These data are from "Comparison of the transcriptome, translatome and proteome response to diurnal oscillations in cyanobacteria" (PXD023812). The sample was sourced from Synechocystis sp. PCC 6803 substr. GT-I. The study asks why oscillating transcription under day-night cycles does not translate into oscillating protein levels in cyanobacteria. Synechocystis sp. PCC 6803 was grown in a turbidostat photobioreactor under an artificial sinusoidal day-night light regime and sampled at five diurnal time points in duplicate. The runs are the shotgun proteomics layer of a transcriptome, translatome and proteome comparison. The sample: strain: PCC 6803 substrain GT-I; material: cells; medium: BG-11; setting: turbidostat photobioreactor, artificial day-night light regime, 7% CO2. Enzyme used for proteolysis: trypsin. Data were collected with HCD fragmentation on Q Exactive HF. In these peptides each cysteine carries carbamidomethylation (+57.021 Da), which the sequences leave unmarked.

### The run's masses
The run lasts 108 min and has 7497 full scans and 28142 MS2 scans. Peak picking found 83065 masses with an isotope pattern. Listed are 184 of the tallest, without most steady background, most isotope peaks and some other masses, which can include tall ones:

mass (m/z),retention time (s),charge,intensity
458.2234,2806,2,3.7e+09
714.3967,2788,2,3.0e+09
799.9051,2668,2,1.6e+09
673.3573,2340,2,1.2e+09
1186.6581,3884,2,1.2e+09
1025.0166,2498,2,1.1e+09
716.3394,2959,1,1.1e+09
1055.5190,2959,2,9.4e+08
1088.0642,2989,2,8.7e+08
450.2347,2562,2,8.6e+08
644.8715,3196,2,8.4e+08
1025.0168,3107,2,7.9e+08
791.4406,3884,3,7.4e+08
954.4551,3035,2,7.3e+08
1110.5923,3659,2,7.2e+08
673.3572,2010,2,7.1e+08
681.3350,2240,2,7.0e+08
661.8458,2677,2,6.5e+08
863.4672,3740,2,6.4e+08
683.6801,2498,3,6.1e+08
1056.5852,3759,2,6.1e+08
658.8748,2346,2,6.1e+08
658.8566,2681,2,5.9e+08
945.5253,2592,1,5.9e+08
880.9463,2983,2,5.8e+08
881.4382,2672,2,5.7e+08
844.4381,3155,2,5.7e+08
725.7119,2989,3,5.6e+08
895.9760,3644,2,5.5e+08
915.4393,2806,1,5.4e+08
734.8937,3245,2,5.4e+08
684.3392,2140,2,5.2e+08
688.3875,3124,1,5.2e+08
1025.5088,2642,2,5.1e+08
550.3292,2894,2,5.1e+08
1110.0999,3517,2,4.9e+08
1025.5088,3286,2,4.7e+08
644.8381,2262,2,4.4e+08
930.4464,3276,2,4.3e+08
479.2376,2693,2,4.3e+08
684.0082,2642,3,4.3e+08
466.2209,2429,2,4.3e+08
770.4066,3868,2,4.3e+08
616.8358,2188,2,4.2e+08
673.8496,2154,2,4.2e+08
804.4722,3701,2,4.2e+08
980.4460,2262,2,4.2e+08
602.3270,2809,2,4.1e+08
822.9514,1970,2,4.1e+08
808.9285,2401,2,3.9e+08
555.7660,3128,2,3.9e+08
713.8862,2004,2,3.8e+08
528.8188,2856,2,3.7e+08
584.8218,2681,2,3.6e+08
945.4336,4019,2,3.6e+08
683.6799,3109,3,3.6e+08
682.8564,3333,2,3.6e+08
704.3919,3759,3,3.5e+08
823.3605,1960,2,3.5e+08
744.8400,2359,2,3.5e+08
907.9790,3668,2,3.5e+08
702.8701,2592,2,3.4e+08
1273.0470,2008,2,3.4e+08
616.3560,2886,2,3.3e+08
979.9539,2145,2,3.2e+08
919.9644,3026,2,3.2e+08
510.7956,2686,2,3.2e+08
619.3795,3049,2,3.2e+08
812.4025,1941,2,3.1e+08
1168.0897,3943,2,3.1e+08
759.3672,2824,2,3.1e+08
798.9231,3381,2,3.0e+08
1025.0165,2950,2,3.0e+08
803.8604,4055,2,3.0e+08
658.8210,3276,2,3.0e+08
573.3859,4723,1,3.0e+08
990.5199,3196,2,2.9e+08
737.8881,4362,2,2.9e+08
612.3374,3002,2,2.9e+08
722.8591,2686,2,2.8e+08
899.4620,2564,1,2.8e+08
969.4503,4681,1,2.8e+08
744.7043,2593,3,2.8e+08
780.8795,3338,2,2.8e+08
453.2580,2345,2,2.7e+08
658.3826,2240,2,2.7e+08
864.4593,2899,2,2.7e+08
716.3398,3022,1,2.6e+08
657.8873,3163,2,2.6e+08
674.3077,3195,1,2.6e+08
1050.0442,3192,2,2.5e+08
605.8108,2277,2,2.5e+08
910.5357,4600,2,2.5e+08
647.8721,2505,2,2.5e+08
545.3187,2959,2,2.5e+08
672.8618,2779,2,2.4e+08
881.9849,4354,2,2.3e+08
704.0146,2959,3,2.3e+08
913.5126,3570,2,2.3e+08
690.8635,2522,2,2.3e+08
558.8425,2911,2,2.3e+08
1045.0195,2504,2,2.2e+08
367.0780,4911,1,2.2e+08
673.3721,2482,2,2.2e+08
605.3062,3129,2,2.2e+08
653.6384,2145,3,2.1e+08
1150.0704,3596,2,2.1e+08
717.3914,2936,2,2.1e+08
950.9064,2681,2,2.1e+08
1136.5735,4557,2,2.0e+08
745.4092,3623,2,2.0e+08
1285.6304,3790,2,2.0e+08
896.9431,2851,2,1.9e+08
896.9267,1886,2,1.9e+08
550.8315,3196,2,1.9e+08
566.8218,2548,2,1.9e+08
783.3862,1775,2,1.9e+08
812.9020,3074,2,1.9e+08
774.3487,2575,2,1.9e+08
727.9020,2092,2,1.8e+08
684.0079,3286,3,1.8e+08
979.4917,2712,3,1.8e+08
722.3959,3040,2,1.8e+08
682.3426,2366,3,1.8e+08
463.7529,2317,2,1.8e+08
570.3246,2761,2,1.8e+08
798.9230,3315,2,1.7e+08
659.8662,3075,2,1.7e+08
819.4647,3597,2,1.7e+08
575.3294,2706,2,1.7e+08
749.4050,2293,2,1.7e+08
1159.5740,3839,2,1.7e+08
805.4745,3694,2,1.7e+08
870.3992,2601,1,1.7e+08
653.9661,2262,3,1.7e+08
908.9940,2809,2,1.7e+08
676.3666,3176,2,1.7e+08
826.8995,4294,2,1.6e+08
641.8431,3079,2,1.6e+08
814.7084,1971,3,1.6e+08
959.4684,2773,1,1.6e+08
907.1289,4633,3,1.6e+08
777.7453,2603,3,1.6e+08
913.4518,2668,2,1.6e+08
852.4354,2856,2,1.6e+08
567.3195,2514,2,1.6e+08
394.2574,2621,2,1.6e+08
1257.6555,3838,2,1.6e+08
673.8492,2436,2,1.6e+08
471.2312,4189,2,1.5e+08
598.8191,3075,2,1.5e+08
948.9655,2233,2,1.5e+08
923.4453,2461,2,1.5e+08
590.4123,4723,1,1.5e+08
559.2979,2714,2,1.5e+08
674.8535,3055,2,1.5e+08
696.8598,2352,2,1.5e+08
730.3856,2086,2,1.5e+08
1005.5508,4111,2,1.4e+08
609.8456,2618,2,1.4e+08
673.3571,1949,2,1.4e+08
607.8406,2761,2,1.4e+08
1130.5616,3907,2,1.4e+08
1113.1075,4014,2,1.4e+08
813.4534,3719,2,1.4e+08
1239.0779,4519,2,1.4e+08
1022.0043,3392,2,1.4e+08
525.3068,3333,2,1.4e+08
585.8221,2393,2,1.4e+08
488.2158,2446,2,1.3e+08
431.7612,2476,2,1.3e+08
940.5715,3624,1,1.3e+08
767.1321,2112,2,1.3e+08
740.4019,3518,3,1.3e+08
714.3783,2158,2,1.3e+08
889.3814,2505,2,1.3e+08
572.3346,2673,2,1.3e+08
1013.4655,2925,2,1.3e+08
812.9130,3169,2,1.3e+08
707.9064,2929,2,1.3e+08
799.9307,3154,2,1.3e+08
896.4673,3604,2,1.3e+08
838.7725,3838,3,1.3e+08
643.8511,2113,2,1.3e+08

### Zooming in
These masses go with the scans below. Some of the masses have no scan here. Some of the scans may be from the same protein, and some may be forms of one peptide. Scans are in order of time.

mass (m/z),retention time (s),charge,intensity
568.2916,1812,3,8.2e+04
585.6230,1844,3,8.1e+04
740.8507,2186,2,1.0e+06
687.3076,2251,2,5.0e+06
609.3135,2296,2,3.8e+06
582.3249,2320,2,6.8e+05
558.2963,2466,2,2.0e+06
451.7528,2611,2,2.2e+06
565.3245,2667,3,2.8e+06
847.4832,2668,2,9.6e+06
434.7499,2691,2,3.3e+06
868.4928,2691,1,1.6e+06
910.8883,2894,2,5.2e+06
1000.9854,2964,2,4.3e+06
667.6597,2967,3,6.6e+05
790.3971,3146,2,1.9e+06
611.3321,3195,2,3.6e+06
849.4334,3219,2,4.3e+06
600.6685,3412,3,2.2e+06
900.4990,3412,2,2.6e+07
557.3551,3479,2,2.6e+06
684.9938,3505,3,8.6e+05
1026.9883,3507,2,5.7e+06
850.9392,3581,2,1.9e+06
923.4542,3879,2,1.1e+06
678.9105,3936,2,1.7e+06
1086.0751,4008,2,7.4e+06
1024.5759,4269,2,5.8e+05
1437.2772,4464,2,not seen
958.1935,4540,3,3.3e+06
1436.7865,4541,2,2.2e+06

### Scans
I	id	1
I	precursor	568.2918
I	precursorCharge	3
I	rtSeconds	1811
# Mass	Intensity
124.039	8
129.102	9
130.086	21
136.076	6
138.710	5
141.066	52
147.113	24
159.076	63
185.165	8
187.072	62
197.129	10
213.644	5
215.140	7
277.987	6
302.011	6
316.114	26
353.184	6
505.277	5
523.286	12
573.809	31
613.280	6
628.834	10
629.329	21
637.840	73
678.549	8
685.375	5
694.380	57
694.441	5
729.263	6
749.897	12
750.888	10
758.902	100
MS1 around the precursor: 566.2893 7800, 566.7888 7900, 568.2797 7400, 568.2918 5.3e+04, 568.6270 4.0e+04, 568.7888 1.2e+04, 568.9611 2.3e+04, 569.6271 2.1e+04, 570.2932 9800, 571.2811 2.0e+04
Potential peptides:
1) GEEIQTLREEGNSLK [highly likely, 90%]
Source protein: Serine--tRNA ligase (serS, P73201)
Interpreted peaks: y13 2+ = 758.902, y11 2+ = 637.840, a2 = 159.076, b2 = 187.072, y12 2+ = 694.380, y10 2+ = 573.809, b3 = 316.114, y1 = 147.113, y1-NH3 = 130.086, y6-H2O = 629.329, y9 2+ = 523.286, y13-H2O 2+ = 749.897, y11-H2O 2+ = 628.834, internal TL-H2O = 197.129, y1-H2O = 129.102, internal TL = 215.140, y12-H2O 2+ = 685.375

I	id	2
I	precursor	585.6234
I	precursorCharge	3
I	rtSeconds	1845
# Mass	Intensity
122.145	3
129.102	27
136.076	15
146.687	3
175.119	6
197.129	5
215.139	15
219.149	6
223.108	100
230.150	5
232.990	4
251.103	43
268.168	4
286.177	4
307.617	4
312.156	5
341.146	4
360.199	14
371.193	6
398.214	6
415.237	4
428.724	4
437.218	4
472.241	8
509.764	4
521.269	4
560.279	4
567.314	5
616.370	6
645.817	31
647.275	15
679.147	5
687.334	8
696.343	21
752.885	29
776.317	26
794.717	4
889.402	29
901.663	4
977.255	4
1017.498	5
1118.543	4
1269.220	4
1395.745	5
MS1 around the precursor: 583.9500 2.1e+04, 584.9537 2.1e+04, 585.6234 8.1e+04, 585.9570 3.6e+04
Potential peptides:
1) SYLTTATKIEGDDQGR [almost certain, 99%]
Source protein: NADH-glutamate synthase small subunit (gltD, P72762)
Interpreted peaks: a2 = 223.108, b2 = 251.103, y12 2+ = 645.817, y8 = 889.402, y14 2+ = 752.885, y7 = 776.317, y13 2+ = 696.343, internal LT = 215.139, y6 = 647.275, imm. Y = 136.076, y3 = 360.199, y13-H2O 2+ = 687.334, y1 = 175.119, y9 = 1017.498, internal LT-H2O = 197.129, internal TK = 230.150, y10 = 1118.543

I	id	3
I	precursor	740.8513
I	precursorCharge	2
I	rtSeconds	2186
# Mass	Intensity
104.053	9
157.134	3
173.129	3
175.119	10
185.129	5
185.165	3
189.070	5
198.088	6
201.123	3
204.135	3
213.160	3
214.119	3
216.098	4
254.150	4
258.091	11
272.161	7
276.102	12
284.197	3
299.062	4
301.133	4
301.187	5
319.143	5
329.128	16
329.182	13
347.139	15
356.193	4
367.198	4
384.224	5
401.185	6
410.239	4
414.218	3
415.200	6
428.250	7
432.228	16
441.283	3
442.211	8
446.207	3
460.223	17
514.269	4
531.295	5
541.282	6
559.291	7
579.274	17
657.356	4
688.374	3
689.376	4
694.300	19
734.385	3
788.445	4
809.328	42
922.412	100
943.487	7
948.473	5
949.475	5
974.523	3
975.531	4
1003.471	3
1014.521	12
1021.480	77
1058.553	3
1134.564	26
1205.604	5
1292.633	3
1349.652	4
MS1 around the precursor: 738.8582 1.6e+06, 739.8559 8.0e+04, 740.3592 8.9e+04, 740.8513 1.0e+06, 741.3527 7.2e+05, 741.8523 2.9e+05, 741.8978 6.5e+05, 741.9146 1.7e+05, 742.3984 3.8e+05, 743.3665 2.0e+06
Potential peptides:
1) MGSALVIDDSSTER [almost certain, 99%]
Source protein: CheY subfamily (sll0039, Q55447)
Interpreted peaks: y8 = 922.412, y9 = 1021.480, y7 = 809.328, y10 = 1134.564, y6 = 694.300, y5 = 579.274, b5 = 460.223, b4-H2O = 329.128, a5 = 432.228, b4 = 347.139, internal GSAL = 329.182, b3 = 276.102, b3-H2O = 258.091, y1 = 175.119, imm. M = 104.053, b5-H2O = 442.211, b6 = 559.291, internal SAL = 272.161, b6-H2O = 541.282, internal GSA-H2O = 198.088, a6 = 531.295, b2 = 189.070, internal AL = 185.129, y11 = 1205.604, a4 = 319.143, internal GSA = 216.098, internal SAL-H2O = 254.150, y13 = 1349.652, internal LV-CO = 185.165, internal LV = 213.160, internal AL-CO = 157.134, y9-H2O = 1003.471, y12 = 1292.633, internal ALV = 284.197

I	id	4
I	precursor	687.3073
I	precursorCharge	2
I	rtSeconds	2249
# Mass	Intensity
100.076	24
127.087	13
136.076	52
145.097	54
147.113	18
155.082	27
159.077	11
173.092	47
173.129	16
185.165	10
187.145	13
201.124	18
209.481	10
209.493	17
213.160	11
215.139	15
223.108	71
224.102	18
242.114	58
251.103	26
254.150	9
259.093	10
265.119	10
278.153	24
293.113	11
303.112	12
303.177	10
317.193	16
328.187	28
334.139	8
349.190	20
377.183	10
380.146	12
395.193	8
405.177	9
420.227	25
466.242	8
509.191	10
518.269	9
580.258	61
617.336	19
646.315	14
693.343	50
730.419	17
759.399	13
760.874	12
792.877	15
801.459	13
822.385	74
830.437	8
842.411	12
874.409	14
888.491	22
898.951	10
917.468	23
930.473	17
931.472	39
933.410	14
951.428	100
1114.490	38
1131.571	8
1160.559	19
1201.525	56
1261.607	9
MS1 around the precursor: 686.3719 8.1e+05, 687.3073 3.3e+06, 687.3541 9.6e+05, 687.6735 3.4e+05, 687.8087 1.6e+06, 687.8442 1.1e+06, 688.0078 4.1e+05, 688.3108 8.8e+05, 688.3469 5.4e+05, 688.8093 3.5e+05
Potential peptides:
1) ATSYEEICAAMK [almost certain, 99%]
Source protein: Glyceraldehyde-3-phosphate dehydrogenase 1 (gap1, P49433)
Interpreted peaks: y8 = 951.428, y7 = 822.385, internal SY-CO = 223.108, y5 = 580.258, b3-H2O = 242.114, y10 = 1201.525, a2 = 145.097, imm. Y = 136.076, y6 = 693.343, b2 = 173.092, y9 = 1114.490, b2-H2O = 155.082, internal SY = 251.103, y4 = 420.227, y2 = 278.153, y3 = 349.190, y1 = 147.113, y8-H2O = 933.410, internal SYE = 380.146, internal CAA = 303.112, internal YE = 293.113, internal YE-CO = 265.119, internal SYEE = 509.191, internal EE = 259.093, b4-H2O = 405.177

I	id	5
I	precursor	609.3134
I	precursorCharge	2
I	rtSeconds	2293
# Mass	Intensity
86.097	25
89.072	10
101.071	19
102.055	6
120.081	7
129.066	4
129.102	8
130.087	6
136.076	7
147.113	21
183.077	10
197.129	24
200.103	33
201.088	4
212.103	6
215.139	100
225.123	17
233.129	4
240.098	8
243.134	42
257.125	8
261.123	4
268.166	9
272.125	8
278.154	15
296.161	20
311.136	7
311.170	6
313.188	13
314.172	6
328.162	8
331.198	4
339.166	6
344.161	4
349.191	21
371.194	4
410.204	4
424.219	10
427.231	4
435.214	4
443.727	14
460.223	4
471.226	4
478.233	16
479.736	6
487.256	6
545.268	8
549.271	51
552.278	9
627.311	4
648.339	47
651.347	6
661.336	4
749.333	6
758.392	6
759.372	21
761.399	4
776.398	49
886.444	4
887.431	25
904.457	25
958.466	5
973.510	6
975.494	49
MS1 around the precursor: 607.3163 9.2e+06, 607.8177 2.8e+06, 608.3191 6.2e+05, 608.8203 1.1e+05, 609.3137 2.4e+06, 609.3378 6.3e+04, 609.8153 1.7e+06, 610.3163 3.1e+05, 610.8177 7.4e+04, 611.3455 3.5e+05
Potential peptides:
1) ELAQQVAEAMK [almost certain, 99%]
Source protein: RNA helicase CrhR (crhR, Q55804)
Interpreted peaks: a2 = 215.139, y5 = 549.271, y7 = 776.398, y9 = 975.494, y6 = 648.339, b2 = 243.134, internal AQ = 200.103, imm. L/I = 86.097, y8 = 904.457, y8-NH3 = 887.431, y1 = 147.113, y7-NH3 = 759.372, y3 = 349.191, b3-H2O = 296.161, imm. Q = 101.071, b2-H2O = 225.123, y4 = 478.233, y2 = 278.154, y8-H2O 2+ = 443.727, internal LAQ = 313.188, b4-H2O = 424.219, internal AE-H2O = 183.077, b5-H2O = 552.278, y1-H2O = 129.102, internal AEA = 272.125, internal AQQ = 328.162, internal QQ = 257.125, y7-H2O = 758.392, y1-NH3 = 130.087, a1 = 102.055, b6-H2O = 651.347, y9-NH3 2+ = 479.736, b3 = 314.172, y9-NH3 = 958.466, y8-H2O = 886.444, internal VAEA = 371.194, internal AE = 201.088, y4-H2O = 460.223, internal AQQV = 427.231

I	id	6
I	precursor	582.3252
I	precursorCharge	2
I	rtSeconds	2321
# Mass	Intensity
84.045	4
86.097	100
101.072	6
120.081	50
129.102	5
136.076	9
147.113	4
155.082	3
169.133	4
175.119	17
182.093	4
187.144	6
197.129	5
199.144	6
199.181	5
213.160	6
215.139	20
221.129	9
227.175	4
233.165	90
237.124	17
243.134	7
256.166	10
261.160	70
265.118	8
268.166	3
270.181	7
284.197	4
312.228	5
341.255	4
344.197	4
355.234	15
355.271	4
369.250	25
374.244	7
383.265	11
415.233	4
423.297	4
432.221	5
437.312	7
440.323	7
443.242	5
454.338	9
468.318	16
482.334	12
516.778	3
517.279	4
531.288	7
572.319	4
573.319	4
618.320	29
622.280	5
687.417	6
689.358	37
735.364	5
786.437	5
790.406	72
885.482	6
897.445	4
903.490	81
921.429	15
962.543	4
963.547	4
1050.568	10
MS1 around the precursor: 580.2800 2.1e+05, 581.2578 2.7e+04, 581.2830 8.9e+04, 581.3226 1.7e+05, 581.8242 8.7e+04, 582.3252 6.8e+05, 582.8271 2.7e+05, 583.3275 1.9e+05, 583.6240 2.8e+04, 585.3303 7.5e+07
Potential peptides:
1) IFLTASVQER [almost certain, 99%]
Source protein: Bifunctional pantoate ligase/cytidylate kinase (panC/cmk, Q55074)
Interpreted peaks: imm. L/I = 86.097, a2 = 233.165, y8 = 903.490, y7 = 790.406, b2 = 261.160, imm. F = 120.081, y6 = 689.358, y5 = 618.320, internal LT = 215.139, y1 = 175.119, y9 = 1050.568, b3 = 374.244, y4 = 531.288, internal LT-CO = 187.144, y8-H2O = 885.482, imm. Q = 101.072, internal LT-H2O = 197.129, y3 = 432.221, y8-H2O 2+ = 443.242, imm. E-H2O = 84.045, prec-H2O 2+ = 573.319, y9-H2O 2+ M+1 = 517.279, y9-H2O 2+ = 516.778

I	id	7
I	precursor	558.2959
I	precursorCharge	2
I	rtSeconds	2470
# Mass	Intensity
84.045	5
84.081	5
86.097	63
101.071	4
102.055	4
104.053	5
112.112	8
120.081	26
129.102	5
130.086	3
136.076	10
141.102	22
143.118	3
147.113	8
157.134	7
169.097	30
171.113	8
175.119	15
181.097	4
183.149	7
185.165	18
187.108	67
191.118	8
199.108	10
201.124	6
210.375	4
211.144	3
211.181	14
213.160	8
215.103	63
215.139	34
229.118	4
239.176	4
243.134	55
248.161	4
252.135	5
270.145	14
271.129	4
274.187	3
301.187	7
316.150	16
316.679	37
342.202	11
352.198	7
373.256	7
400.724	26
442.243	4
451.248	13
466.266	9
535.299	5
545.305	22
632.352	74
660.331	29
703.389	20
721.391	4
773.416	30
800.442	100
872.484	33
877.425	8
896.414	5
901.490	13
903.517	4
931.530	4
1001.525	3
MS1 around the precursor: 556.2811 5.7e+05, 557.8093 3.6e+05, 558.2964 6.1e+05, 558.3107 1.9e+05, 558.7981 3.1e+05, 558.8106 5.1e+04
Potential peptides:
1) DVTPAPFNVR [almost certain, 99%]
Source protein: Slr0825 protein (slr0825, Q55413)
Interpreted peaks: y7 = 800.442, y5 = 632.352, a2 = 187.108, b2 = 215.103, y5 2+ = 316.679, internal PA = 169.097, y7 2+ = 400.724, imm. F = 120.081, internal PA-CO = 141.102, y6 = 703.389, b3 = 316.150, y1 = 175.119, internal TPA = 270.145, y8 2+ = 451.248, y8 = 901.490, internal TP = 199.108, internal TP-CO = 171.113, y6 2+ = 352.198, internal VT = 201.124, y4 = 535.299, internal TPA-H2O = 252.135, y8-H2O 2+ = 442.243, internal TP-H2O = 181.097, y2 = 274.187
Probable second peptide in the scan: LEVLDGDVVR (2+, m/z 557.81): b2 = 243.134, b3 = 342.202, y3 = 373.256, y5 = 545.305, y6 = 660.331, y7 = 773.416, y8 = 872.484, y9 = 1001.525

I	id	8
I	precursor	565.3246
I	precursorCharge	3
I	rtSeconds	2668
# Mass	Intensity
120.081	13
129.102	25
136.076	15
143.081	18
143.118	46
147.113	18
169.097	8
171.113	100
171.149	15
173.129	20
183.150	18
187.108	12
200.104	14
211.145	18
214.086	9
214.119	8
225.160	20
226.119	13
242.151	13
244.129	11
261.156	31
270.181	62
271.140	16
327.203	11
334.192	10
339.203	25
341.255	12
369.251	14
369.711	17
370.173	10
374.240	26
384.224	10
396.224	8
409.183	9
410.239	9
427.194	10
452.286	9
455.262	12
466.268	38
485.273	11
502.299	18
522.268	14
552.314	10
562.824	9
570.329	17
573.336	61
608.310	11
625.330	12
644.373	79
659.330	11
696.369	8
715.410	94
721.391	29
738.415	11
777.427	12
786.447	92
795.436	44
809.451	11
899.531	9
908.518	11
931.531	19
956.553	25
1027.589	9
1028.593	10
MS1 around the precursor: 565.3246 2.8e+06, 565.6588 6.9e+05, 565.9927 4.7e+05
Potential peptides:
1) VAVVGSGPAGLAAAAQLNK [almost certain, 99%]
Source protein: NADH-glutamate synthase small subunit (gltD, P72762)
Interpreted peaks: b2 = 171.113, y7 = 715.410, y8 = 786.447, y6 = 644.373, b3 = 270.181, y5 = 573.336, a2 = 143.118, b10 = 795.436, y2 = 261.156, y3 = 374.240, internal PAGL = 339.203, y10 = 956.553, y1-H2O = 129.102, internal AA = 143.081, y1 = 147.113, y4 = 502.299, b7 = 570.329, internal AAQ = 271.140, b4 = 369.251, internal AQ = 200.104, internal GPA = 226.119, internal QL = 242.151, b10-H2O = 777.427, a4 = 341.255, b9 = 738.415, b11 = 908.518, y2-NH3 = 244.129, y4-NH3 = 485.273, internal AVVG = 327.203, b7-H2O = 552.314, y11 M+1 = 1028.593, internal AAQL = 384.224, y11 = 1027.589, y12 2+ = 562.824, y9 = 899.531, internal PAGLA = 410.239, internal AAA = 214.119, internal PA = 169.097

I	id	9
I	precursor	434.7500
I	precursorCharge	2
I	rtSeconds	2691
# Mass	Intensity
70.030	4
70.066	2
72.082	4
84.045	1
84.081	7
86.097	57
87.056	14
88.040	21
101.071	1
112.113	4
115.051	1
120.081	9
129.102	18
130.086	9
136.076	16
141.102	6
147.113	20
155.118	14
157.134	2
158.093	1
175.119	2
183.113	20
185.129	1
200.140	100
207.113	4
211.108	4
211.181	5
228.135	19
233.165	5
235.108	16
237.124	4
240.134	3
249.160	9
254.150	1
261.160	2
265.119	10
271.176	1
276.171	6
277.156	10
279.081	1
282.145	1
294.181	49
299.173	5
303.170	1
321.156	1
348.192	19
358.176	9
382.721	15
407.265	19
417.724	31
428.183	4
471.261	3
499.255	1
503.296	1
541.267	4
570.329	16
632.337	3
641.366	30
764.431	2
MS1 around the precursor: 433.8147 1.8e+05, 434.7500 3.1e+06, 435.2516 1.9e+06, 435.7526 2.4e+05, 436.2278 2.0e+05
Potential peptides:
1) NLAYLFK [almost certain, 99%]
Source protein: Glyceraldehyde-3-phosphate dehydrogenase 1 (gap1, P49433)
Interpreted peaks: a2 = 200.140, imm. L/I = 86.097, y2 = 294.181, y5 = 641.366, y1 = 147.113, b2 = 228.135, y3 = 407.265, internal LAY = 348.192, y1-H2O = 129.102, y4 = 570.329, internal AY = 235.108, imm. Y = 136.076, a1 = 87.056, y2-NH3 = 277.156, imm. F = 120.081, y1-NH3 = 130.086, imm. K-NH3 = 84.081, y2-H2O = 276.171, b3 = 299.173, internal LF-CO = 233.165, internal AY-CO = 207.113, b2-NH3 = 211.108, internal LA-CO = 157.134, internal LF = 261.160, a3 = 271.176, b3-NH3 = 282.145, internal LA = 185.129

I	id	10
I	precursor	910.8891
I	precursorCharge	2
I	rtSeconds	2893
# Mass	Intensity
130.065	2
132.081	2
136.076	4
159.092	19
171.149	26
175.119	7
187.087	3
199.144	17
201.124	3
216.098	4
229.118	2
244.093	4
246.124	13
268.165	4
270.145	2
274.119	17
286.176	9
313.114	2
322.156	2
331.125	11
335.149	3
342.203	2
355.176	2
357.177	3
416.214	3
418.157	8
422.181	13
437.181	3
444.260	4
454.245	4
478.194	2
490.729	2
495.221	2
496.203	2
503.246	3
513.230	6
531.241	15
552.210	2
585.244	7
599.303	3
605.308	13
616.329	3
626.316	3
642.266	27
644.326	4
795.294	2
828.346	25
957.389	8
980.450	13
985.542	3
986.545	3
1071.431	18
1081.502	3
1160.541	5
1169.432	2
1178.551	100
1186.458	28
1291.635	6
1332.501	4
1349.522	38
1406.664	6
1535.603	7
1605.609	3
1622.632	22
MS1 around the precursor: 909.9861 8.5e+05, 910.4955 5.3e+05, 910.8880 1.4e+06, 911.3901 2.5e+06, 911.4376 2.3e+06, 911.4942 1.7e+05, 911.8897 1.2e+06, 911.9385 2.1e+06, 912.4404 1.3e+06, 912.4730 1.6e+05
Potential peptides:
1) VVSWYDNEWGYSCR [almost certain, 99%]
Source protein: Glyceraldehyde-3-phosphate dehydrogenase 1 (gap1, P49433)
Interpreted peaks: y10 = 1349.522, y9 = 1186.458, y5 = 642.266, a2 = 171.149, y6 = 828.346, y12 = 1622.632, imm. W = 159.092, y8 = 1071.431, internal SW = 274.119, b2 = 199.144, internal SW-CO = 246.124, y3 = 422.181, b3 = 286.176, y7 = 957.389, y4 = 585.244, y11 = 1535.603, y1 = 175.119, internal NE = 244.093, b3-H2O = 268.165, b4-H2O = 454.245, internal NE-CO = 216.098, y10-NH3 = 1332.501, imm. Y = 136.076, y12-NH3 = 1605.609, y2 = 335.149, internal SWY = 437.181, y9-NH3 = 1169.432, internal SWYD = 552.210

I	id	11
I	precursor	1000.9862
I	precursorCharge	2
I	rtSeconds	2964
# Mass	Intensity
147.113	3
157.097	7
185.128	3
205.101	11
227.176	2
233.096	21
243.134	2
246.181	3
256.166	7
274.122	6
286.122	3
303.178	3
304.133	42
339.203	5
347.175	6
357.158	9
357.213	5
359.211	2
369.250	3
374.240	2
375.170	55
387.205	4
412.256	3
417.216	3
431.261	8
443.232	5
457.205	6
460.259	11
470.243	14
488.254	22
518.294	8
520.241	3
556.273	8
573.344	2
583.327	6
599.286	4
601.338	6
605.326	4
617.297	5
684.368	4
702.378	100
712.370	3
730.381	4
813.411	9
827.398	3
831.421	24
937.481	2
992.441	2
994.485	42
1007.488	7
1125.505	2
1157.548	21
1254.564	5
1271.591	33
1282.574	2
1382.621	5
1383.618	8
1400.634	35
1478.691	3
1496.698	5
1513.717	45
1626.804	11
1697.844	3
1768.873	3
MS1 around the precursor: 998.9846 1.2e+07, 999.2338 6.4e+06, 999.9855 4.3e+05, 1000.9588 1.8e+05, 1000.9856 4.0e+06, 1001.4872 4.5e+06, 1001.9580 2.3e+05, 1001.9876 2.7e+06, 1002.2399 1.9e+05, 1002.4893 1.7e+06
Potential peptides:
1) TMAAILENYYEPSSGQVK [almost certain, 99%]
Source protein: Serine--tRNA ligase (serS, P73201)
Interpreted peaks: y7 = 702.378, b4 = 375.170, y13 = 1513.717, b3 = 304.133, y9 = 994.485, y12 = 1400.634, y11 = 1271.591, y8 = 831.421, b5 = 488.254, y10 = 1157.548, b2 = 233.096, b5-H2O = 470.243, a2 = 205.101, y14 = 1626.804, a5 = 460.259, b4-H2O = 357.158, y8-H2O = 813.411, internal PSSGQV = 556.273, y12-NH3 = 1383.618, y4 = 431.261, y5 = 518.294, internal AAI = 256.166, b9 = 1007.488, internal PSSGQ = 457.205, a4 = 347.175, b6 = 601.338, internal MAA = 274.122, b6-H2O = 583.327, y12-H2O = 1382.621, y13-NH3 = 1496.698, y11-NH3 = 1254.564, y3-NH3 = 357.213, y7-H2O = 684.368, y6 = 605.326, b7 = 730.381, internal MAAI = 387.205, y2 = 246.181, b3-H2O = 286.122, y15 = 1697.844, y1 = 147.113, b7-H2O = 712.370, internal AI = 185.128, b8-NH3 = 827.398, y16 = 1768.873, internal LENY = 520.241, internal AAIL = 369.250, internal LE = 243.134, a6 = 573.344, y3 = 374.240, b11-NH3 = 1282.574, internal IL = 227.176

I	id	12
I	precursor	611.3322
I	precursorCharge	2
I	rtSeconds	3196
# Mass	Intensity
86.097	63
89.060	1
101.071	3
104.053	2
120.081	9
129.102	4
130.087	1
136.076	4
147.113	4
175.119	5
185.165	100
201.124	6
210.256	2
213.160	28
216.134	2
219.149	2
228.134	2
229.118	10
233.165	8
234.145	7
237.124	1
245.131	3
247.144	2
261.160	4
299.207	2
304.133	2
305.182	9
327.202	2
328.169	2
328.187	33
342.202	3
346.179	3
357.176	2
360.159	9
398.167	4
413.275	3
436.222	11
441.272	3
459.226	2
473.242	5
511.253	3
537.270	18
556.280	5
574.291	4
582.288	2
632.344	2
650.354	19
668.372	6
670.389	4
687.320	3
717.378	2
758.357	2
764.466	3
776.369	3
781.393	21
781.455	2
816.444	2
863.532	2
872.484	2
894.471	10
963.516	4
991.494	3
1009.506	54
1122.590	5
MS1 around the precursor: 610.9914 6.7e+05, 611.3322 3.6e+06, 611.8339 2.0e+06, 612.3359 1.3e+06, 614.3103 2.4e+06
Potential peptides:
1) VIDLMLTMASK [almost certain, 99%]
Source protein: Glyceraldehyde-3-phosphate dehydrogenase 1 (gap1, P49433)
Interpreted peaks: a2 = 185.165, imm. L/I = 86.097, y9 = 1009.506, b3 = 328.187, b2 = 213.160, y7 = 781.393, y6 = 650.354, y5 = 537.270, y4 = 436.222, y8 = 894.471, internal ID = 229.118, y3 = 305.182, internal DLM = 360.159, y2 = 234.145, internal ID-CO = 201.124, y10 = 1122.590, internal IDLM = 473.242, y1 = 147.113, y1-H2O = 129.102, b4 = 441.272, a4 = 413.275, internal IDL = 342.202, y9-H2O = 991.494, internal MLT = 346.179, internal LM = 245.131, imm. M = 104.053, internal MLT-H2O = 328.169, internal TMA = 304.133, y6-H2O = 632.344, y2-H2O = 216.134, y1-NH3 = 130.087

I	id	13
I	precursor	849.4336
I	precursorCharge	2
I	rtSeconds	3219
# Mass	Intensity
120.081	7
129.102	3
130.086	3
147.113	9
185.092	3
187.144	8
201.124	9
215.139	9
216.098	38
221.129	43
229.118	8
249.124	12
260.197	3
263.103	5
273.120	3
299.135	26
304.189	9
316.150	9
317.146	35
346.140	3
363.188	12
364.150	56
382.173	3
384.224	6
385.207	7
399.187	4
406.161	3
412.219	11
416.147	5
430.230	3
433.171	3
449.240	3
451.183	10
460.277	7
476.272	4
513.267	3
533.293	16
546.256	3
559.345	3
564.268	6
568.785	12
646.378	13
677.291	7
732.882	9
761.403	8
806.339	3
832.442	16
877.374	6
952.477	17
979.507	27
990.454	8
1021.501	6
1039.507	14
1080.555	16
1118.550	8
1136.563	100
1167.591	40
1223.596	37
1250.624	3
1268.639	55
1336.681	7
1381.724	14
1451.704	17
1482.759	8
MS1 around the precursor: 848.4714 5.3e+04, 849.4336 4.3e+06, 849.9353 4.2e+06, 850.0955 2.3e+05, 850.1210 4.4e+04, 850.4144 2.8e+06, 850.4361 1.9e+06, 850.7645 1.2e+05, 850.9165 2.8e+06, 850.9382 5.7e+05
Potential peptides:
1) TNTLTSTFADLGLSEK [almost certain, 99%]
Source protein: RNA helicase CrhR (crhR, Q55804)
Interpreted peaks: y12 = 1268.639, internal TF-CO = 221.129, y11 = 1167.591, b2 = 216.098, b3 = 317.146, y9 = 979.507, b3-H2O = 299.135, y10 = 1080.555, y8 = 832.442, y5 = 533.293, y13 = 1381.724, y6 = 646.378, y3 = 363.188, internal TF = 249.124, b4-H2O = 412.219, internal LS = 201.124, y1 = 147.113, y14-H2O 2+ = 732.882, internal TL = 215.139, y7 = 761.403, internal DL = 229.118, internal TL-CO = 187.144, y14 = 1482.759, imm. F = 120.081, y4 = 476.272, y12-H2O = 1250.624, y1-NH3 = 130.086, b5-H2O = 513.267, y1-H2O = 129.102, b4 = 430.230

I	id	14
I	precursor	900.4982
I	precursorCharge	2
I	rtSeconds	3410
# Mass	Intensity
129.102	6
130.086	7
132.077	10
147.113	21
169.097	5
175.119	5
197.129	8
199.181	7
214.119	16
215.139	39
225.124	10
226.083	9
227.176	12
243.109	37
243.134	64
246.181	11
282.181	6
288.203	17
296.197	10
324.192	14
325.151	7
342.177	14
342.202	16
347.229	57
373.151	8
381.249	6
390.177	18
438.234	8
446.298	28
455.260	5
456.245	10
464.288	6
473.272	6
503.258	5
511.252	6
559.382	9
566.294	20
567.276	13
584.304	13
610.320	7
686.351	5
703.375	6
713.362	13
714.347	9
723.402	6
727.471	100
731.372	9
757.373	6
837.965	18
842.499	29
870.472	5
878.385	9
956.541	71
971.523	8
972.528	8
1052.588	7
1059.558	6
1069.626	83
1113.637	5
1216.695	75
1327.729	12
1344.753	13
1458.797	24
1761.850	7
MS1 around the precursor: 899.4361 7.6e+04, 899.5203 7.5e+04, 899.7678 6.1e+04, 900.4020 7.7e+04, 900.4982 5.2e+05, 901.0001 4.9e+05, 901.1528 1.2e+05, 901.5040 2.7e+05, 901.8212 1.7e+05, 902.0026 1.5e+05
Potential peptides:
1) ELVNQFLNDPALVTVK [almost certain, 99%]
Source protein: RNA helicase CrhR (crhR, Q55804)
Interpreted peaks: y7 = 727.471, y10 = 1069.626, y11 = 1216.695, y9 = 956.541, b2 = 243.134, y3 = 347.229, a2 = 215.139, internal NQ = 243.109, y8 = 842.499, y4 = 446.298, y13 = 1458.797, y1 = 147.113, b5-H2O = 566.294, internal NQF = 390.177, b3 = 342.202, internal VN = 214.119, b3-H2O = 324.192, internal VNQ = 342.177, y12 = 1344.753, b5 = 584.304, b6-H2O = 713.362, b5-NH3 = 567.276, y12-NH3 = 1327.729, y2 = 246.181, b4 = 456.245, b2-H2O = 225.124, b6-NH3 = 714.347, y5 = 559.382, b6 = 731.372, b4-H2O = 438.234, y1-NH3 = 130.086, internal PAL = 282.181, a6 = 703.375, internal PALV = 381.249, y1-H2O = 129.102, internal LVNQ = 455.260, internal PA = 169.097, internal NQFL = 503.258

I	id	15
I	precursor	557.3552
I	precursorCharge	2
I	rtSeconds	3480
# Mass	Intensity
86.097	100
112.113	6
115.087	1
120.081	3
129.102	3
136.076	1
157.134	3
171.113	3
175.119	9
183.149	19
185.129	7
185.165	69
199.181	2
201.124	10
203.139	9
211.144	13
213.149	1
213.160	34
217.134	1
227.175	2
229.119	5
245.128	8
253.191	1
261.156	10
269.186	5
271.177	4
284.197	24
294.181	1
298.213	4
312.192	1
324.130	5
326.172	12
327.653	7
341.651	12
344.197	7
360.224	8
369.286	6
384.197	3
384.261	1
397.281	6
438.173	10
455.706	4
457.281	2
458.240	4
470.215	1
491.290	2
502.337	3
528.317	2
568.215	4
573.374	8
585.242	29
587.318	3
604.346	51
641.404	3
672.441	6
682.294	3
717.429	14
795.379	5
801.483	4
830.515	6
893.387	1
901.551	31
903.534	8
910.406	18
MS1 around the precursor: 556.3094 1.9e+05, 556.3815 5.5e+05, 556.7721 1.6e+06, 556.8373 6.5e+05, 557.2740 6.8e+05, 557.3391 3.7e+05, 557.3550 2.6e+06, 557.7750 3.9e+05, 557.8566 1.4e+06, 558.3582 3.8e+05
Potential peptides:
1) LVALLPFVNK [almost certain, 99%]
Source protein: Small ribosomal subunit protein bS18 (rpsR, P48946)
Interpreted peaks: imm. L/I = 86.097, a2 = 185.165, y5 = 604.346, b2 = 213.160, y8 = 901.551, b3 = 284.197, internal LP-CO = 183.149, y6 = 717.429, internal LP = 211.144, y2 = 261.156, y3 = 360.224, internal PF = 245.128, internal PFV = 344.197, internal AL = 185.129, y7 = 830.515, b4 = 397.281, a4 = 369.286, internal ALL = 298.213, internal PFVN = 458.240, y1-H2O = 129.102, y5-NH3 = 587.318, internal VA = 171.113, imm. F = 120.081, internal AL-CO = 157.134, internal LL-CO = 199.181, internal LL = 227.175, internal LPFV = 457.281, internal PF-CO = 217.134

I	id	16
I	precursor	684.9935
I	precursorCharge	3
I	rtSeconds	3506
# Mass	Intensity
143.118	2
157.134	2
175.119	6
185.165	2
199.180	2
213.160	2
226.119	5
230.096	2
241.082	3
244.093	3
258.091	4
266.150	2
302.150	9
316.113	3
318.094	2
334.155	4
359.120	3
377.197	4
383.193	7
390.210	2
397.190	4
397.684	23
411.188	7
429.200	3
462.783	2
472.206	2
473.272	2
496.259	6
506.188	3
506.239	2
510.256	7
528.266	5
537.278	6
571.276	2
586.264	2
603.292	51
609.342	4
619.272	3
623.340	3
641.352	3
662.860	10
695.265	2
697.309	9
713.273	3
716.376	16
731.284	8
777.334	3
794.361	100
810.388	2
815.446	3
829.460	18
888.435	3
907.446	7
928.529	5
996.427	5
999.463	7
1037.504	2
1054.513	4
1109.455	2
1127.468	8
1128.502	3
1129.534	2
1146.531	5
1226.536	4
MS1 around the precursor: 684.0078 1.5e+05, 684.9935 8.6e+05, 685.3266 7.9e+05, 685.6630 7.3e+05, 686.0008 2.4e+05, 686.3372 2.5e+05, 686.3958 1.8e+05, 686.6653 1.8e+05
Potential peptides:
1) EEGIVIDDQFIPCFSQR [almost certain, 99%]
Source protein: Glyceraldehyde-3-phosphate dehydrogenase 1 (gap1, P49433)
Interpreted peaks: y6 = 794.361, y6 2+ = 397.684, y5 = 697.309, b5-H2O = 510.256, y7 = 907.446, b4-H2O = 411.188, b9 = 999.463, y4 = 537.278, y1 = 175.119, b5 = 528.266, b10 = 1146.531, internal PC = 258.091, y8 = 1054.513, internal DDQ = 359.120, b6-H2O = 623.340, b4 = 429.200, b6 = 641.352, internal DDQF = 506.188, y6-NH3 = 777.334, internal DQ = 244.093, b2-H2O = 241.082, b3 = 316.113, internal IV-CO = 185.165, internal IV = 213.160, y3 = 390.210, internal IDDQ = 472.206, internal PC-CO = 230.096

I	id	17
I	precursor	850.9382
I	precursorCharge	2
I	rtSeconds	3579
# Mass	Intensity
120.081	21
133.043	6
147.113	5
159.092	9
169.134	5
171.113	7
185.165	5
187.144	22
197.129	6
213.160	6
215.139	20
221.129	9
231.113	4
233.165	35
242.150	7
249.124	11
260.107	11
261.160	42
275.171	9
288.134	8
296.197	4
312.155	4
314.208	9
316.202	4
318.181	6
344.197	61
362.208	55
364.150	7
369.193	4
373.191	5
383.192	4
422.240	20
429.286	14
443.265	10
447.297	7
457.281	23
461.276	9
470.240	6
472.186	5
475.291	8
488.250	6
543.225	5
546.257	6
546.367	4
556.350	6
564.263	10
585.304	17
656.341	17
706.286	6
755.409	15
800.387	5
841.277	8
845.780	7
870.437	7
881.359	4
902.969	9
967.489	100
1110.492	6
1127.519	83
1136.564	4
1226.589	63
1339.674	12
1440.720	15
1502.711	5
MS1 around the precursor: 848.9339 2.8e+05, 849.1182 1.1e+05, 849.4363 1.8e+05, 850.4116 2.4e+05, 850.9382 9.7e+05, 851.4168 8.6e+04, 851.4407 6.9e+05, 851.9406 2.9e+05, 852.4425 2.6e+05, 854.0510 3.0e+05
Potential peptides:
1) LFTIVCPDVAYFGAK [almost certain, 99%]
Source protein: Bifunctional pantoate ligase/cytidylate kinase (panC/cmk, Q55074)
Interpreted peaks: y9 = 967.489, y10 = 1127.519, y11 = 1226.589, b3-H2O = 344.197, b3 = 362.208, b2 = 261.160, a2 = 233.165, b4-H2O = 457.281, internal TI-CO = 187.144, imm. F = 120.081, y4 = 422.240, internal TI = 215.139, y6 = 656.341, y5 = 585.304, y13 = 1440.720, y7 = 755.409, y12 = 1339.674, internal FT = 249.124, internal VC = 260.107, y10 2+ = 564.263, internal TIV = 314.208, internal FT-CO = 221.129, y3 = 275.171, internal FTIV = 461.276, b4 = 475.291, internal VA = 171.113, a4 = 447.297, y8 = 870.437, b5-H2O = 556.350, y10-NH3 = 1110.492, internal PDVAY = 546.257, internal IV = 213.160, imm. C(cam) = 133.043, internal TI-H2O = 197.129, internal IVCP = 470.240, y1 = 147.113, internal IVC = 373.191, internal VCPD = 472.186, internal IV-CO = 185.165, internal FT-H2O = 231.113, internal TIV-H2O = 296.197, internal PDV = 312.155, internal PDVA = 383.192

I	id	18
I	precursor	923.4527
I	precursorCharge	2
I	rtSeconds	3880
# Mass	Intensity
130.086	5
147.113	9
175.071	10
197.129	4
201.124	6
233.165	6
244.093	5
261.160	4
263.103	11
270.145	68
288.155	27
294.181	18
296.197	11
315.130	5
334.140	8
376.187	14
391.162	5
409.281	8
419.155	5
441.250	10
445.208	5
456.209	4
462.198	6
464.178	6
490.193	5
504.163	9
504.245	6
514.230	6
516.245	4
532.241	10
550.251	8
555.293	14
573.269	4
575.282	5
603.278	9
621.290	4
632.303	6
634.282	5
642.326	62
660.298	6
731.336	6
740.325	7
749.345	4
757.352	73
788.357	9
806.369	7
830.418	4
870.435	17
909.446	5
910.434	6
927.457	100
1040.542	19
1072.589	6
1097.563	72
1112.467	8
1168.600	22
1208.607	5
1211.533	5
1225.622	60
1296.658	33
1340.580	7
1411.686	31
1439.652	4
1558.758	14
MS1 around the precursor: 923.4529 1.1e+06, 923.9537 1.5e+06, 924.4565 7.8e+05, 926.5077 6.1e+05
Potential peptides:
1) SSIFDAGAGIGLN[+0.9840]SNFFK [almost certain, 99%]
Source protein: Glyceraldehyde-3-phosphate dehydrogenase 1 (gap1, P49433)
Interpreted peaks: y8 = 927.457, y6 = 757.352, y10 = 1097.563, b3-H2O = 270.145, y5 = 642.326, y12 = 1225.622, y13 = 1296.658, y14 = 1411.686, b3 = 288.155, y11 = 1168.600, y9 = 1040.542, y2 = 294.181, y7 = 870.435, internal IFD = 376.187, y4 = 555.293, y15 = 1558.758, internal FD = 263.103, y3 = 441.250, b5-H2O = 532.241, b2 = 175.071, b9-H2O = 788.357, y1 = 147.113, b6-H2O = 603.278, b5 = 550.251, internal FDA = 334.140, b9 = 806.369, y6-NH3 = 740.325, internal IF-CO = 233.165, b8-H2O = 731.336, y8-NH3 = 910.434, b7-H2O = 660.298, internal SI = 201.124, internal N[+0.9840]SNF = 464.178, internal DAG = 244.093, y1-NH3 = 130.086, internal DAGA = 315.130, internal FDAG = 391.162, y8-H2O = 909.446, b8 = 749.345, internal IF = 261.160, b6 = 621.290

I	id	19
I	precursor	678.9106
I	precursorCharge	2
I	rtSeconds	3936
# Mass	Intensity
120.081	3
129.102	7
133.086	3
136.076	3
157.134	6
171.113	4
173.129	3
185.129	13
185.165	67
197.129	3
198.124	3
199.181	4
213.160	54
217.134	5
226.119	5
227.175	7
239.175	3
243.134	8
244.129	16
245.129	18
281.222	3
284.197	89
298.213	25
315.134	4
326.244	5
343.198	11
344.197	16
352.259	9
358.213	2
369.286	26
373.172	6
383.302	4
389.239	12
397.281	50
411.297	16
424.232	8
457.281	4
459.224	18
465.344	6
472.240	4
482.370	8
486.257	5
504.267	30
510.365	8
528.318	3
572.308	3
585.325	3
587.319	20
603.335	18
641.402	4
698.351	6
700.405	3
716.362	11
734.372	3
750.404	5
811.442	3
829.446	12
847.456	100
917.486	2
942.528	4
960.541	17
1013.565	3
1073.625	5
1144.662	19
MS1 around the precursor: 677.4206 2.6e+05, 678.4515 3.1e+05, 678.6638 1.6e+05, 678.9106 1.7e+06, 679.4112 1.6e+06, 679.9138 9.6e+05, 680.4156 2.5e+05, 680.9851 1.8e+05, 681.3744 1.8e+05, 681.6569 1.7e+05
Relative to scan 15, the neutral mass is about 243.11 Da heavier. Shared peaks include that scan's b2, b3 and b4. Shifted by that mass: scan 15's y2 to 504.267 (y4 here), y3 to 603.335 (y5 here), y5 to 847.456 (y7 here), y6 to 960.541 (y8 here), y7 to 1073.625 (y9 here).
Potential peptides:
1) LVALLPFVN[+0.9840]KEI [almost certain, 99%]
Source protein: Small ribosomal subunit protein bS18 (rpsR, P48946)
Interpreted peaks: y7 = 847.456, b3 = 284.197, a2 = 185.165, b2 = 213.160, b4 = 397.281, y4 = 504.267, a4 = 369.286, internal ALL = 298.213, internal PFVN[+0.9840]K = 587.319, y10 = 1144.662, y5 = 603.335, internal PF = 245.129, internal PFVN[+0.9840] = 459.224, y8 = 960.541, internal N[+0.9840]K = 244.129, internal PFV = 344.197, internal AL = 185.129, y7-H2O = 829.446, y3 = 389.239, internal PFVN[+0.9840]KE = 716.362, internal VN[+0.9840]K = 343.198, y2-H2O = 243.134, a5 = 482.370, y7 2+ = 424.232, b5 = 510.365, internal LL = 227.175, internal N[+0.9840]KE = 373.172, internal AL-CO = 157.134, y6 = 750.404, internal PF-CO = 217.134, y9 = 1073.625, y4-H2O = 486.257, internal VN[+0.9840]KE = 472.240, internal LL-CO = 199.181, internal LPFV = 457.281, internal VA = 171.113, y8-H2O = 942.528, imm. F = 120.081, y5-H2O = 585.325, internal LPF = 358.213

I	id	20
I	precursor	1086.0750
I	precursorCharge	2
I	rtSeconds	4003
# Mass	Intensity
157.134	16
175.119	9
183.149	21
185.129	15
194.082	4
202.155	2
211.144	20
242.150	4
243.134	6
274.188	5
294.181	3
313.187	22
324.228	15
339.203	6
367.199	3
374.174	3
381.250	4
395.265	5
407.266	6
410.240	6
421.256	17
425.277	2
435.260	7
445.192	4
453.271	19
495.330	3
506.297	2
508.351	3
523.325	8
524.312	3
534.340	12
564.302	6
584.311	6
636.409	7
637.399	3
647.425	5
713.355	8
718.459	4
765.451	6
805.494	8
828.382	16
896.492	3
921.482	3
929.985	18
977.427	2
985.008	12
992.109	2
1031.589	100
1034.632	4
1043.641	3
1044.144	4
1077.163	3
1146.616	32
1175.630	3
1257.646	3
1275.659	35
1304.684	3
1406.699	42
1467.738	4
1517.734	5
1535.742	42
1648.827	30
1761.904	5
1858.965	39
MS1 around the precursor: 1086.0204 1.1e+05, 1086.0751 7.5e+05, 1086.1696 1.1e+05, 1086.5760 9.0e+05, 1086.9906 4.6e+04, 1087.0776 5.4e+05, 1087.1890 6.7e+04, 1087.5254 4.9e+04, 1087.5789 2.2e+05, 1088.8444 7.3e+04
Potential peptides:
1) ALQPILEMEDPESAIIFVR [almost certain, 99%]
Source protein: RNA helicase CrhR (crhR, Q55804)
Interpreted peaks: y9 = 1031.589, y12 = 1406.699, y13 = 1535.742, y16 = 1858.965, y11 = 1275.659, y10 = 1146.616, y14 = 1648.827, b3 = 313.187, internal PI-CO = 183.149, internal PI = 211.144, internal PILE = 453.271, y16 2+ = 929.985, y3 = 421.256, a2 = 157.134, b2 = 185.129, internal PIL = 324.228, y4 = 534.340, y17-H2O 2+ = 985.008, y1 = 175.119, y7 = 805.494, b5 = 523.325, internal PILEME = 713.355, b6 = 636.409, b4 = 410.240, b7 = 765.451, internal LQP = 339.203, internal LE = 243.134, internal PILEM = 584.311, y13-H2O = 1517.734, y5 = 647.425, y2 = 274.188, y15 = 1761.904, internal LQ = 242.150, y6 = 718.459, a5 = 495.330, b8 = 896.492, internal LEM = 374.174, y11-H2O = 1257.646, b5-NH3 = 506.297

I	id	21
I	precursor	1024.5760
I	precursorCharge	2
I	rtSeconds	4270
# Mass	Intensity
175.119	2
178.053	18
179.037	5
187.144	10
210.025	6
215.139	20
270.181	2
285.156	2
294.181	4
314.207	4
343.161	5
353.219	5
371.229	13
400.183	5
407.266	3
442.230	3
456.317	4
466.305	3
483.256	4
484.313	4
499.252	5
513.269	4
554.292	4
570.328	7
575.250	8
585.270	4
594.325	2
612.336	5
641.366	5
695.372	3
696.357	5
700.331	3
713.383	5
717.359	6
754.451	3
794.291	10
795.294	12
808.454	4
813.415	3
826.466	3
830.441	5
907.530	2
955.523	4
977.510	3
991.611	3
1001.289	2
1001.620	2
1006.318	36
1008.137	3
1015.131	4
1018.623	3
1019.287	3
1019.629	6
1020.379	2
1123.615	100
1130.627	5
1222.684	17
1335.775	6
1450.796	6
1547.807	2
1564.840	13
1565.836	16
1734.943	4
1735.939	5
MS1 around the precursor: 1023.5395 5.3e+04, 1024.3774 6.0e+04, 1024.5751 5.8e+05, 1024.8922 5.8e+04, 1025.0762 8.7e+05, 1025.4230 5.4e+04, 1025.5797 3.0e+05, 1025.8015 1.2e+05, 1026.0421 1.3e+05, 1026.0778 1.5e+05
Relative to scan 9, the neutral mass is about 1179.65 Da heavier. Recurring here: scan 9's y2, y3, y4 and y5.
Potential peptides:
1) TLVGINDLVPASNLAYLFK [almost certain, 99%]
Source protein: Glyceraldehyde-3-phosphate dehydrogenase 1 (gap1, P49433)
Interpreted peaks: y10 = 1123.615, b2 = 215.139, y11 = 1222.684, y14 M+1 = 1565.836, b4 = 371.229, y14 = 1564.840, a2 = 187.144, y4 = 570.328, y12 = 1335.775, y13 = 1450.796, y5 = 641.366, internal IND = 343.161, y16 M+1 = 1735.939, b4-H2O = 353.219, internal GIND = 400.183, b7-NH3 = 696.357, b7 = 713.383, internal PASNLA = 554.292, b8-H2O = 808.454, b3 = 314.207, y16 = 1734.943, internal PASNL = 483.256, a5 = 456.317, b5 = 484.313, y2 = 294.181, y8 = 955.523, b7-H2O = 695.372, b5-H2O = 466.305, y3 = 407.266, internal NDLV = 442.230, b8 = 826.466, y6 = 754.451, internal LVG = 270.181, y14-NH3 = 1547.807, internal GIN = 285.156, b9-H2O = 907.530

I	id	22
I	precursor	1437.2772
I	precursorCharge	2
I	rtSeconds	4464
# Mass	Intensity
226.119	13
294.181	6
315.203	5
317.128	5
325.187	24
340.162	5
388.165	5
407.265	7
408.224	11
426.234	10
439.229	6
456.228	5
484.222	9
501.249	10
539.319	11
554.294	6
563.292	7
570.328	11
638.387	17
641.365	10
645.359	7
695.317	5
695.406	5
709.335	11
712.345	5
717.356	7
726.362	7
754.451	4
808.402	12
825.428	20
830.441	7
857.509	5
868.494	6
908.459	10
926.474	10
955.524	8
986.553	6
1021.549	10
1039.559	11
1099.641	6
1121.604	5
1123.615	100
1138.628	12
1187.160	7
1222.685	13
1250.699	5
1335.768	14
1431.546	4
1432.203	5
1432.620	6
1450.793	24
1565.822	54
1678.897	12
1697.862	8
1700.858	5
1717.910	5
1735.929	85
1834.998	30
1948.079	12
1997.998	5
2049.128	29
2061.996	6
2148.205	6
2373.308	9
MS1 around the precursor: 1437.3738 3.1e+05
Relative to scan 21, the neutral mass is about 825.40 Da heavier. The peaks in common include that scan's y4, y5, y6, y8, y10, y11, y12 and y13.
Potential peptides:
1) IAMANPQVTLVGIN[+0.9840]DLVPASNLAYLFK [almost certain, 99%]
Source protein: Glyceraldehyde-3-phosphate dehydrogenase 1 (gap1, P49433)
Interpreted peaks: y10 = 1123.615, y16 = 1735.929, y14 = 1565.822, y17 = 1834.998, y19 = 2049.128, internal PQV = 325.187, y13 = 1450.793, b8 = 825.428, internal PQVTLV = 638.387, y12 = 1335.768, internal PQ = 226.119, y11 = 1222.685, b11 = 1138.628, y18 = 1948.079, y15 = 1678.897, b8-NH3 = 808.402, y4 = 570.328, b10 = 1039.559, internal PQVTL = 539.319, b7-NH3 = 709.335, y5 = 641.365, b10-H2O = 1021.549, internal PQVT = 426.234, b9 = 926.474, b5 = 501.249, b9-H2O = 908.459, b5-NH3 = 484.222, y22 = 2373.308, y8 = 955.524, y22 2+ = 1187.160, b7 = 726.362, y3 = 407.265, internal NPQV = 439.229, y2 = 294.181, internal PASNLA = 554.294, y7 = 868.494, y20 = 2148.205, internal AMAN = 388.165, y16-H2O = 1717.910, b11-NH3 = 1121.604, internal NPQ = 340.162, internal MAN = 317.128, y6 = 754.451

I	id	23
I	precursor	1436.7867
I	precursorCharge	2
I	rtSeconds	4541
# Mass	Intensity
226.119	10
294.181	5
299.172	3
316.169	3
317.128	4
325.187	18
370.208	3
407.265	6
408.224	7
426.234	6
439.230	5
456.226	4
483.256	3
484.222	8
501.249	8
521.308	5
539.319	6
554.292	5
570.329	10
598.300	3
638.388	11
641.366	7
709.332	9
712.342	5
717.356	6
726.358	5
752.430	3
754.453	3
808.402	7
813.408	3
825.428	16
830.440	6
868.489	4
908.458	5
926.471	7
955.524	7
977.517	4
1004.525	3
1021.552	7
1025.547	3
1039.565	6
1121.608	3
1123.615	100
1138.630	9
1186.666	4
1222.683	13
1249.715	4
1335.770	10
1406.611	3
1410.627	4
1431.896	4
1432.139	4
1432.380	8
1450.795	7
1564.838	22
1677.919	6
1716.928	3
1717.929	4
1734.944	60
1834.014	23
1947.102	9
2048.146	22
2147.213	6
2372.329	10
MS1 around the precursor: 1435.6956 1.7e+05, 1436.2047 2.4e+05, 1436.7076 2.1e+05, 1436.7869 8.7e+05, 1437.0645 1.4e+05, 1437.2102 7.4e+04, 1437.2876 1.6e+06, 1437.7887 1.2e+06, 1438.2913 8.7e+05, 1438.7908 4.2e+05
Against scan 22, the neutral mass is about 0.98 Da lighter. Shared peaks include that scan's y5, y6, y7, y8, y10, y11, y12 and y13. Moved by the same mass: that scan's y14 to 1564.838, y15 to 1677.919, y16 to 1734.944, y17 to 1834.014, y18 to 1947.102.
Potential peptides:
1) IAMANPQVTLVGINDLVPASNLAYLFK [almost certain, 99%]
Source protein: Glyceraldehyde-3-phosphate dehydrogenase 1 (gap1, P49433)
Interpreted peaks: y10 = 1123.615, y16 = 1734.944, y17 = 1834.014, y14 = 1564.838, y19 = 2048.146, internal PQV = 325.187, b8 = 825.428, y11 = 1222.683, internal PQVTLV = 638.388, y12 = 1335.770, internal PQ = 226.119, y22 = 2372.329, y4 = 570.329, y18 = 1947.102, b11 = 1138.630, b7-NH3 = 709.332, b5 = 501.249, b5-NH3 = 484.222, b8-NH3 = 808.402, y5 = 641.366, b10-H2O = 1021.552, b9 = 926.471, y13 = 1450.795, y8 = 955.524, y15 = 1677.919, internal PQVTL = 539.319, internal PQVT = 426.234, y20 = 2147.213, y3 = 407.265, b10 = 1039.565, b9-H2O = 908.458, b7 = 726.358, internal NPQV = 439.230, y2 = 294.181, internal PASNLA = 554.292, y7 = 868.489, internal MAN = 317.128, y22 2+ = 1186.666, y16-NH3 = 1717.929, y6 = 754.453, b6 = 598.300, b3 = 316.169, internal PASNL = 483.256, b11-NH3 = 1121.608, internal NLA = 299.172, y16-H2O = 1716.928

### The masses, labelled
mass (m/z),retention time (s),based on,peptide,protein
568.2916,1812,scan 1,GEEIQTLREEGNSLK,serS
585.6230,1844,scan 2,SYLTTATKIEGDDQGR,gltD
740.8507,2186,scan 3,MGSALVIDDSSTER,CheY subfamily (Q55447)
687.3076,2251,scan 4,ATSYEEICAAMK,gap1
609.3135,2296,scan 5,ELAQQVAEAMK,crhR
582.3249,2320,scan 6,IFLTASVQER,panC/cmk
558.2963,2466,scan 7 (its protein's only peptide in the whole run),DVTPAPFNVR,Slr0825 protein (Q55413) (rests on one peptide)
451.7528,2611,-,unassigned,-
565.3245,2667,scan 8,VAVVGSGPAGLAAAAQLNK,gltD
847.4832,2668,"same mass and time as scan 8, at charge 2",VAVVGSGPAGLAAAAQLNK,gltD
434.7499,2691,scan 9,NLAYLFK,gap1
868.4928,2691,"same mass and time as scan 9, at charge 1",NLAYLFK,gap1
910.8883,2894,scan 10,VVSWYDNEWGYSCR,gap1
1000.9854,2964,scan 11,TMAAILENYYEPSSGQVK,serS
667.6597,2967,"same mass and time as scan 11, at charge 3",TMAAILENYYEPSSGQVK,serS
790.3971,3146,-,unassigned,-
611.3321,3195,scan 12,VIDLMLTMASK,gap1
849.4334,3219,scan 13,TNTLTSTFADLGLSEK,crhR
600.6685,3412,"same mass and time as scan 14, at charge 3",ELVNQFLNDPALVTVK,crhR
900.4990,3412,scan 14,ELVNQFLNDPALVTVK,crhR
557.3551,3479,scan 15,LVALLPFVNK,rpsR
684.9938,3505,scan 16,EEGIVIDDQFIPCFSQR,gap1
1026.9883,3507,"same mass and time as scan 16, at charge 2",EEGIVIDDQFIPCFSQR,gap1
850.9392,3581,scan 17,LFTIVCPDVAYFGAK,panC/cmk
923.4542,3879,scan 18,SSIFDAGAGIGLN[+0.9840]SNFFK,gap1
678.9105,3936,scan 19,LVALLPFVN[+0.9840]KEI,rpsR
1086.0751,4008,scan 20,ALQPILEMEDPESAIIFVR,crhR
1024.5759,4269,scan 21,TLVGINDLVPASNLAYLFK,gap1
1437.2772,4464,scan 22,IAMANPQVTLVGIN[+0.9840]DLVPASNLAYLFK,gap1
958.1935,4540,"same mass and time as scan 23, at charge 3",IAMANPQVTLVGINDLVPASNLAYLFK,gap1
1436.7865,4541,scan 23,IAMANPQVTLVGINDLVPASNLAYLFK,gap1

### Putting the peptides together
- Scans 1 and 11: 2 peptides of Serine--tRNA ligase (serS, P73201). These scans cover residues 72-86 and 399-416 of its 430 residues.
- Scans 2 and 8: 2 peptides of NADH-glutamate synthase small subunit (gltD, P72762). These scans cover residues 155-173 and 364-379 of its 494 residues.
- Scans 4, 9, 10, 12, 16, 18, 21, 22 and 23: 8 peptides of Glyceraldehyde-3-phosphate dehydrogenase 1 (gap1, P49433). These scans cover residues 19-45, 61-77, 253-264 and 293-335 of its 339 residues.
- Scans 5, 13, 14 and 20: 4 peptides of RNA helicase CrhR (crhR, Q55804). These scans cover residues 2-17, 85-95, 195-210 and 235-253 of its 492 residues.
- Scans 6 and 17: 2 peptides of Bifunctional pantoate ligase/cytidylate kinase (panC/cmk, Q55074). These scans cover residues 138-152 and 431-440 of its 513 residues.
- Scans 15 and 19: 2 peptides of Small ribosomal subunit protein bS18 (rpsR, P48946). These scans cover residues 60-71 of its 71 residues.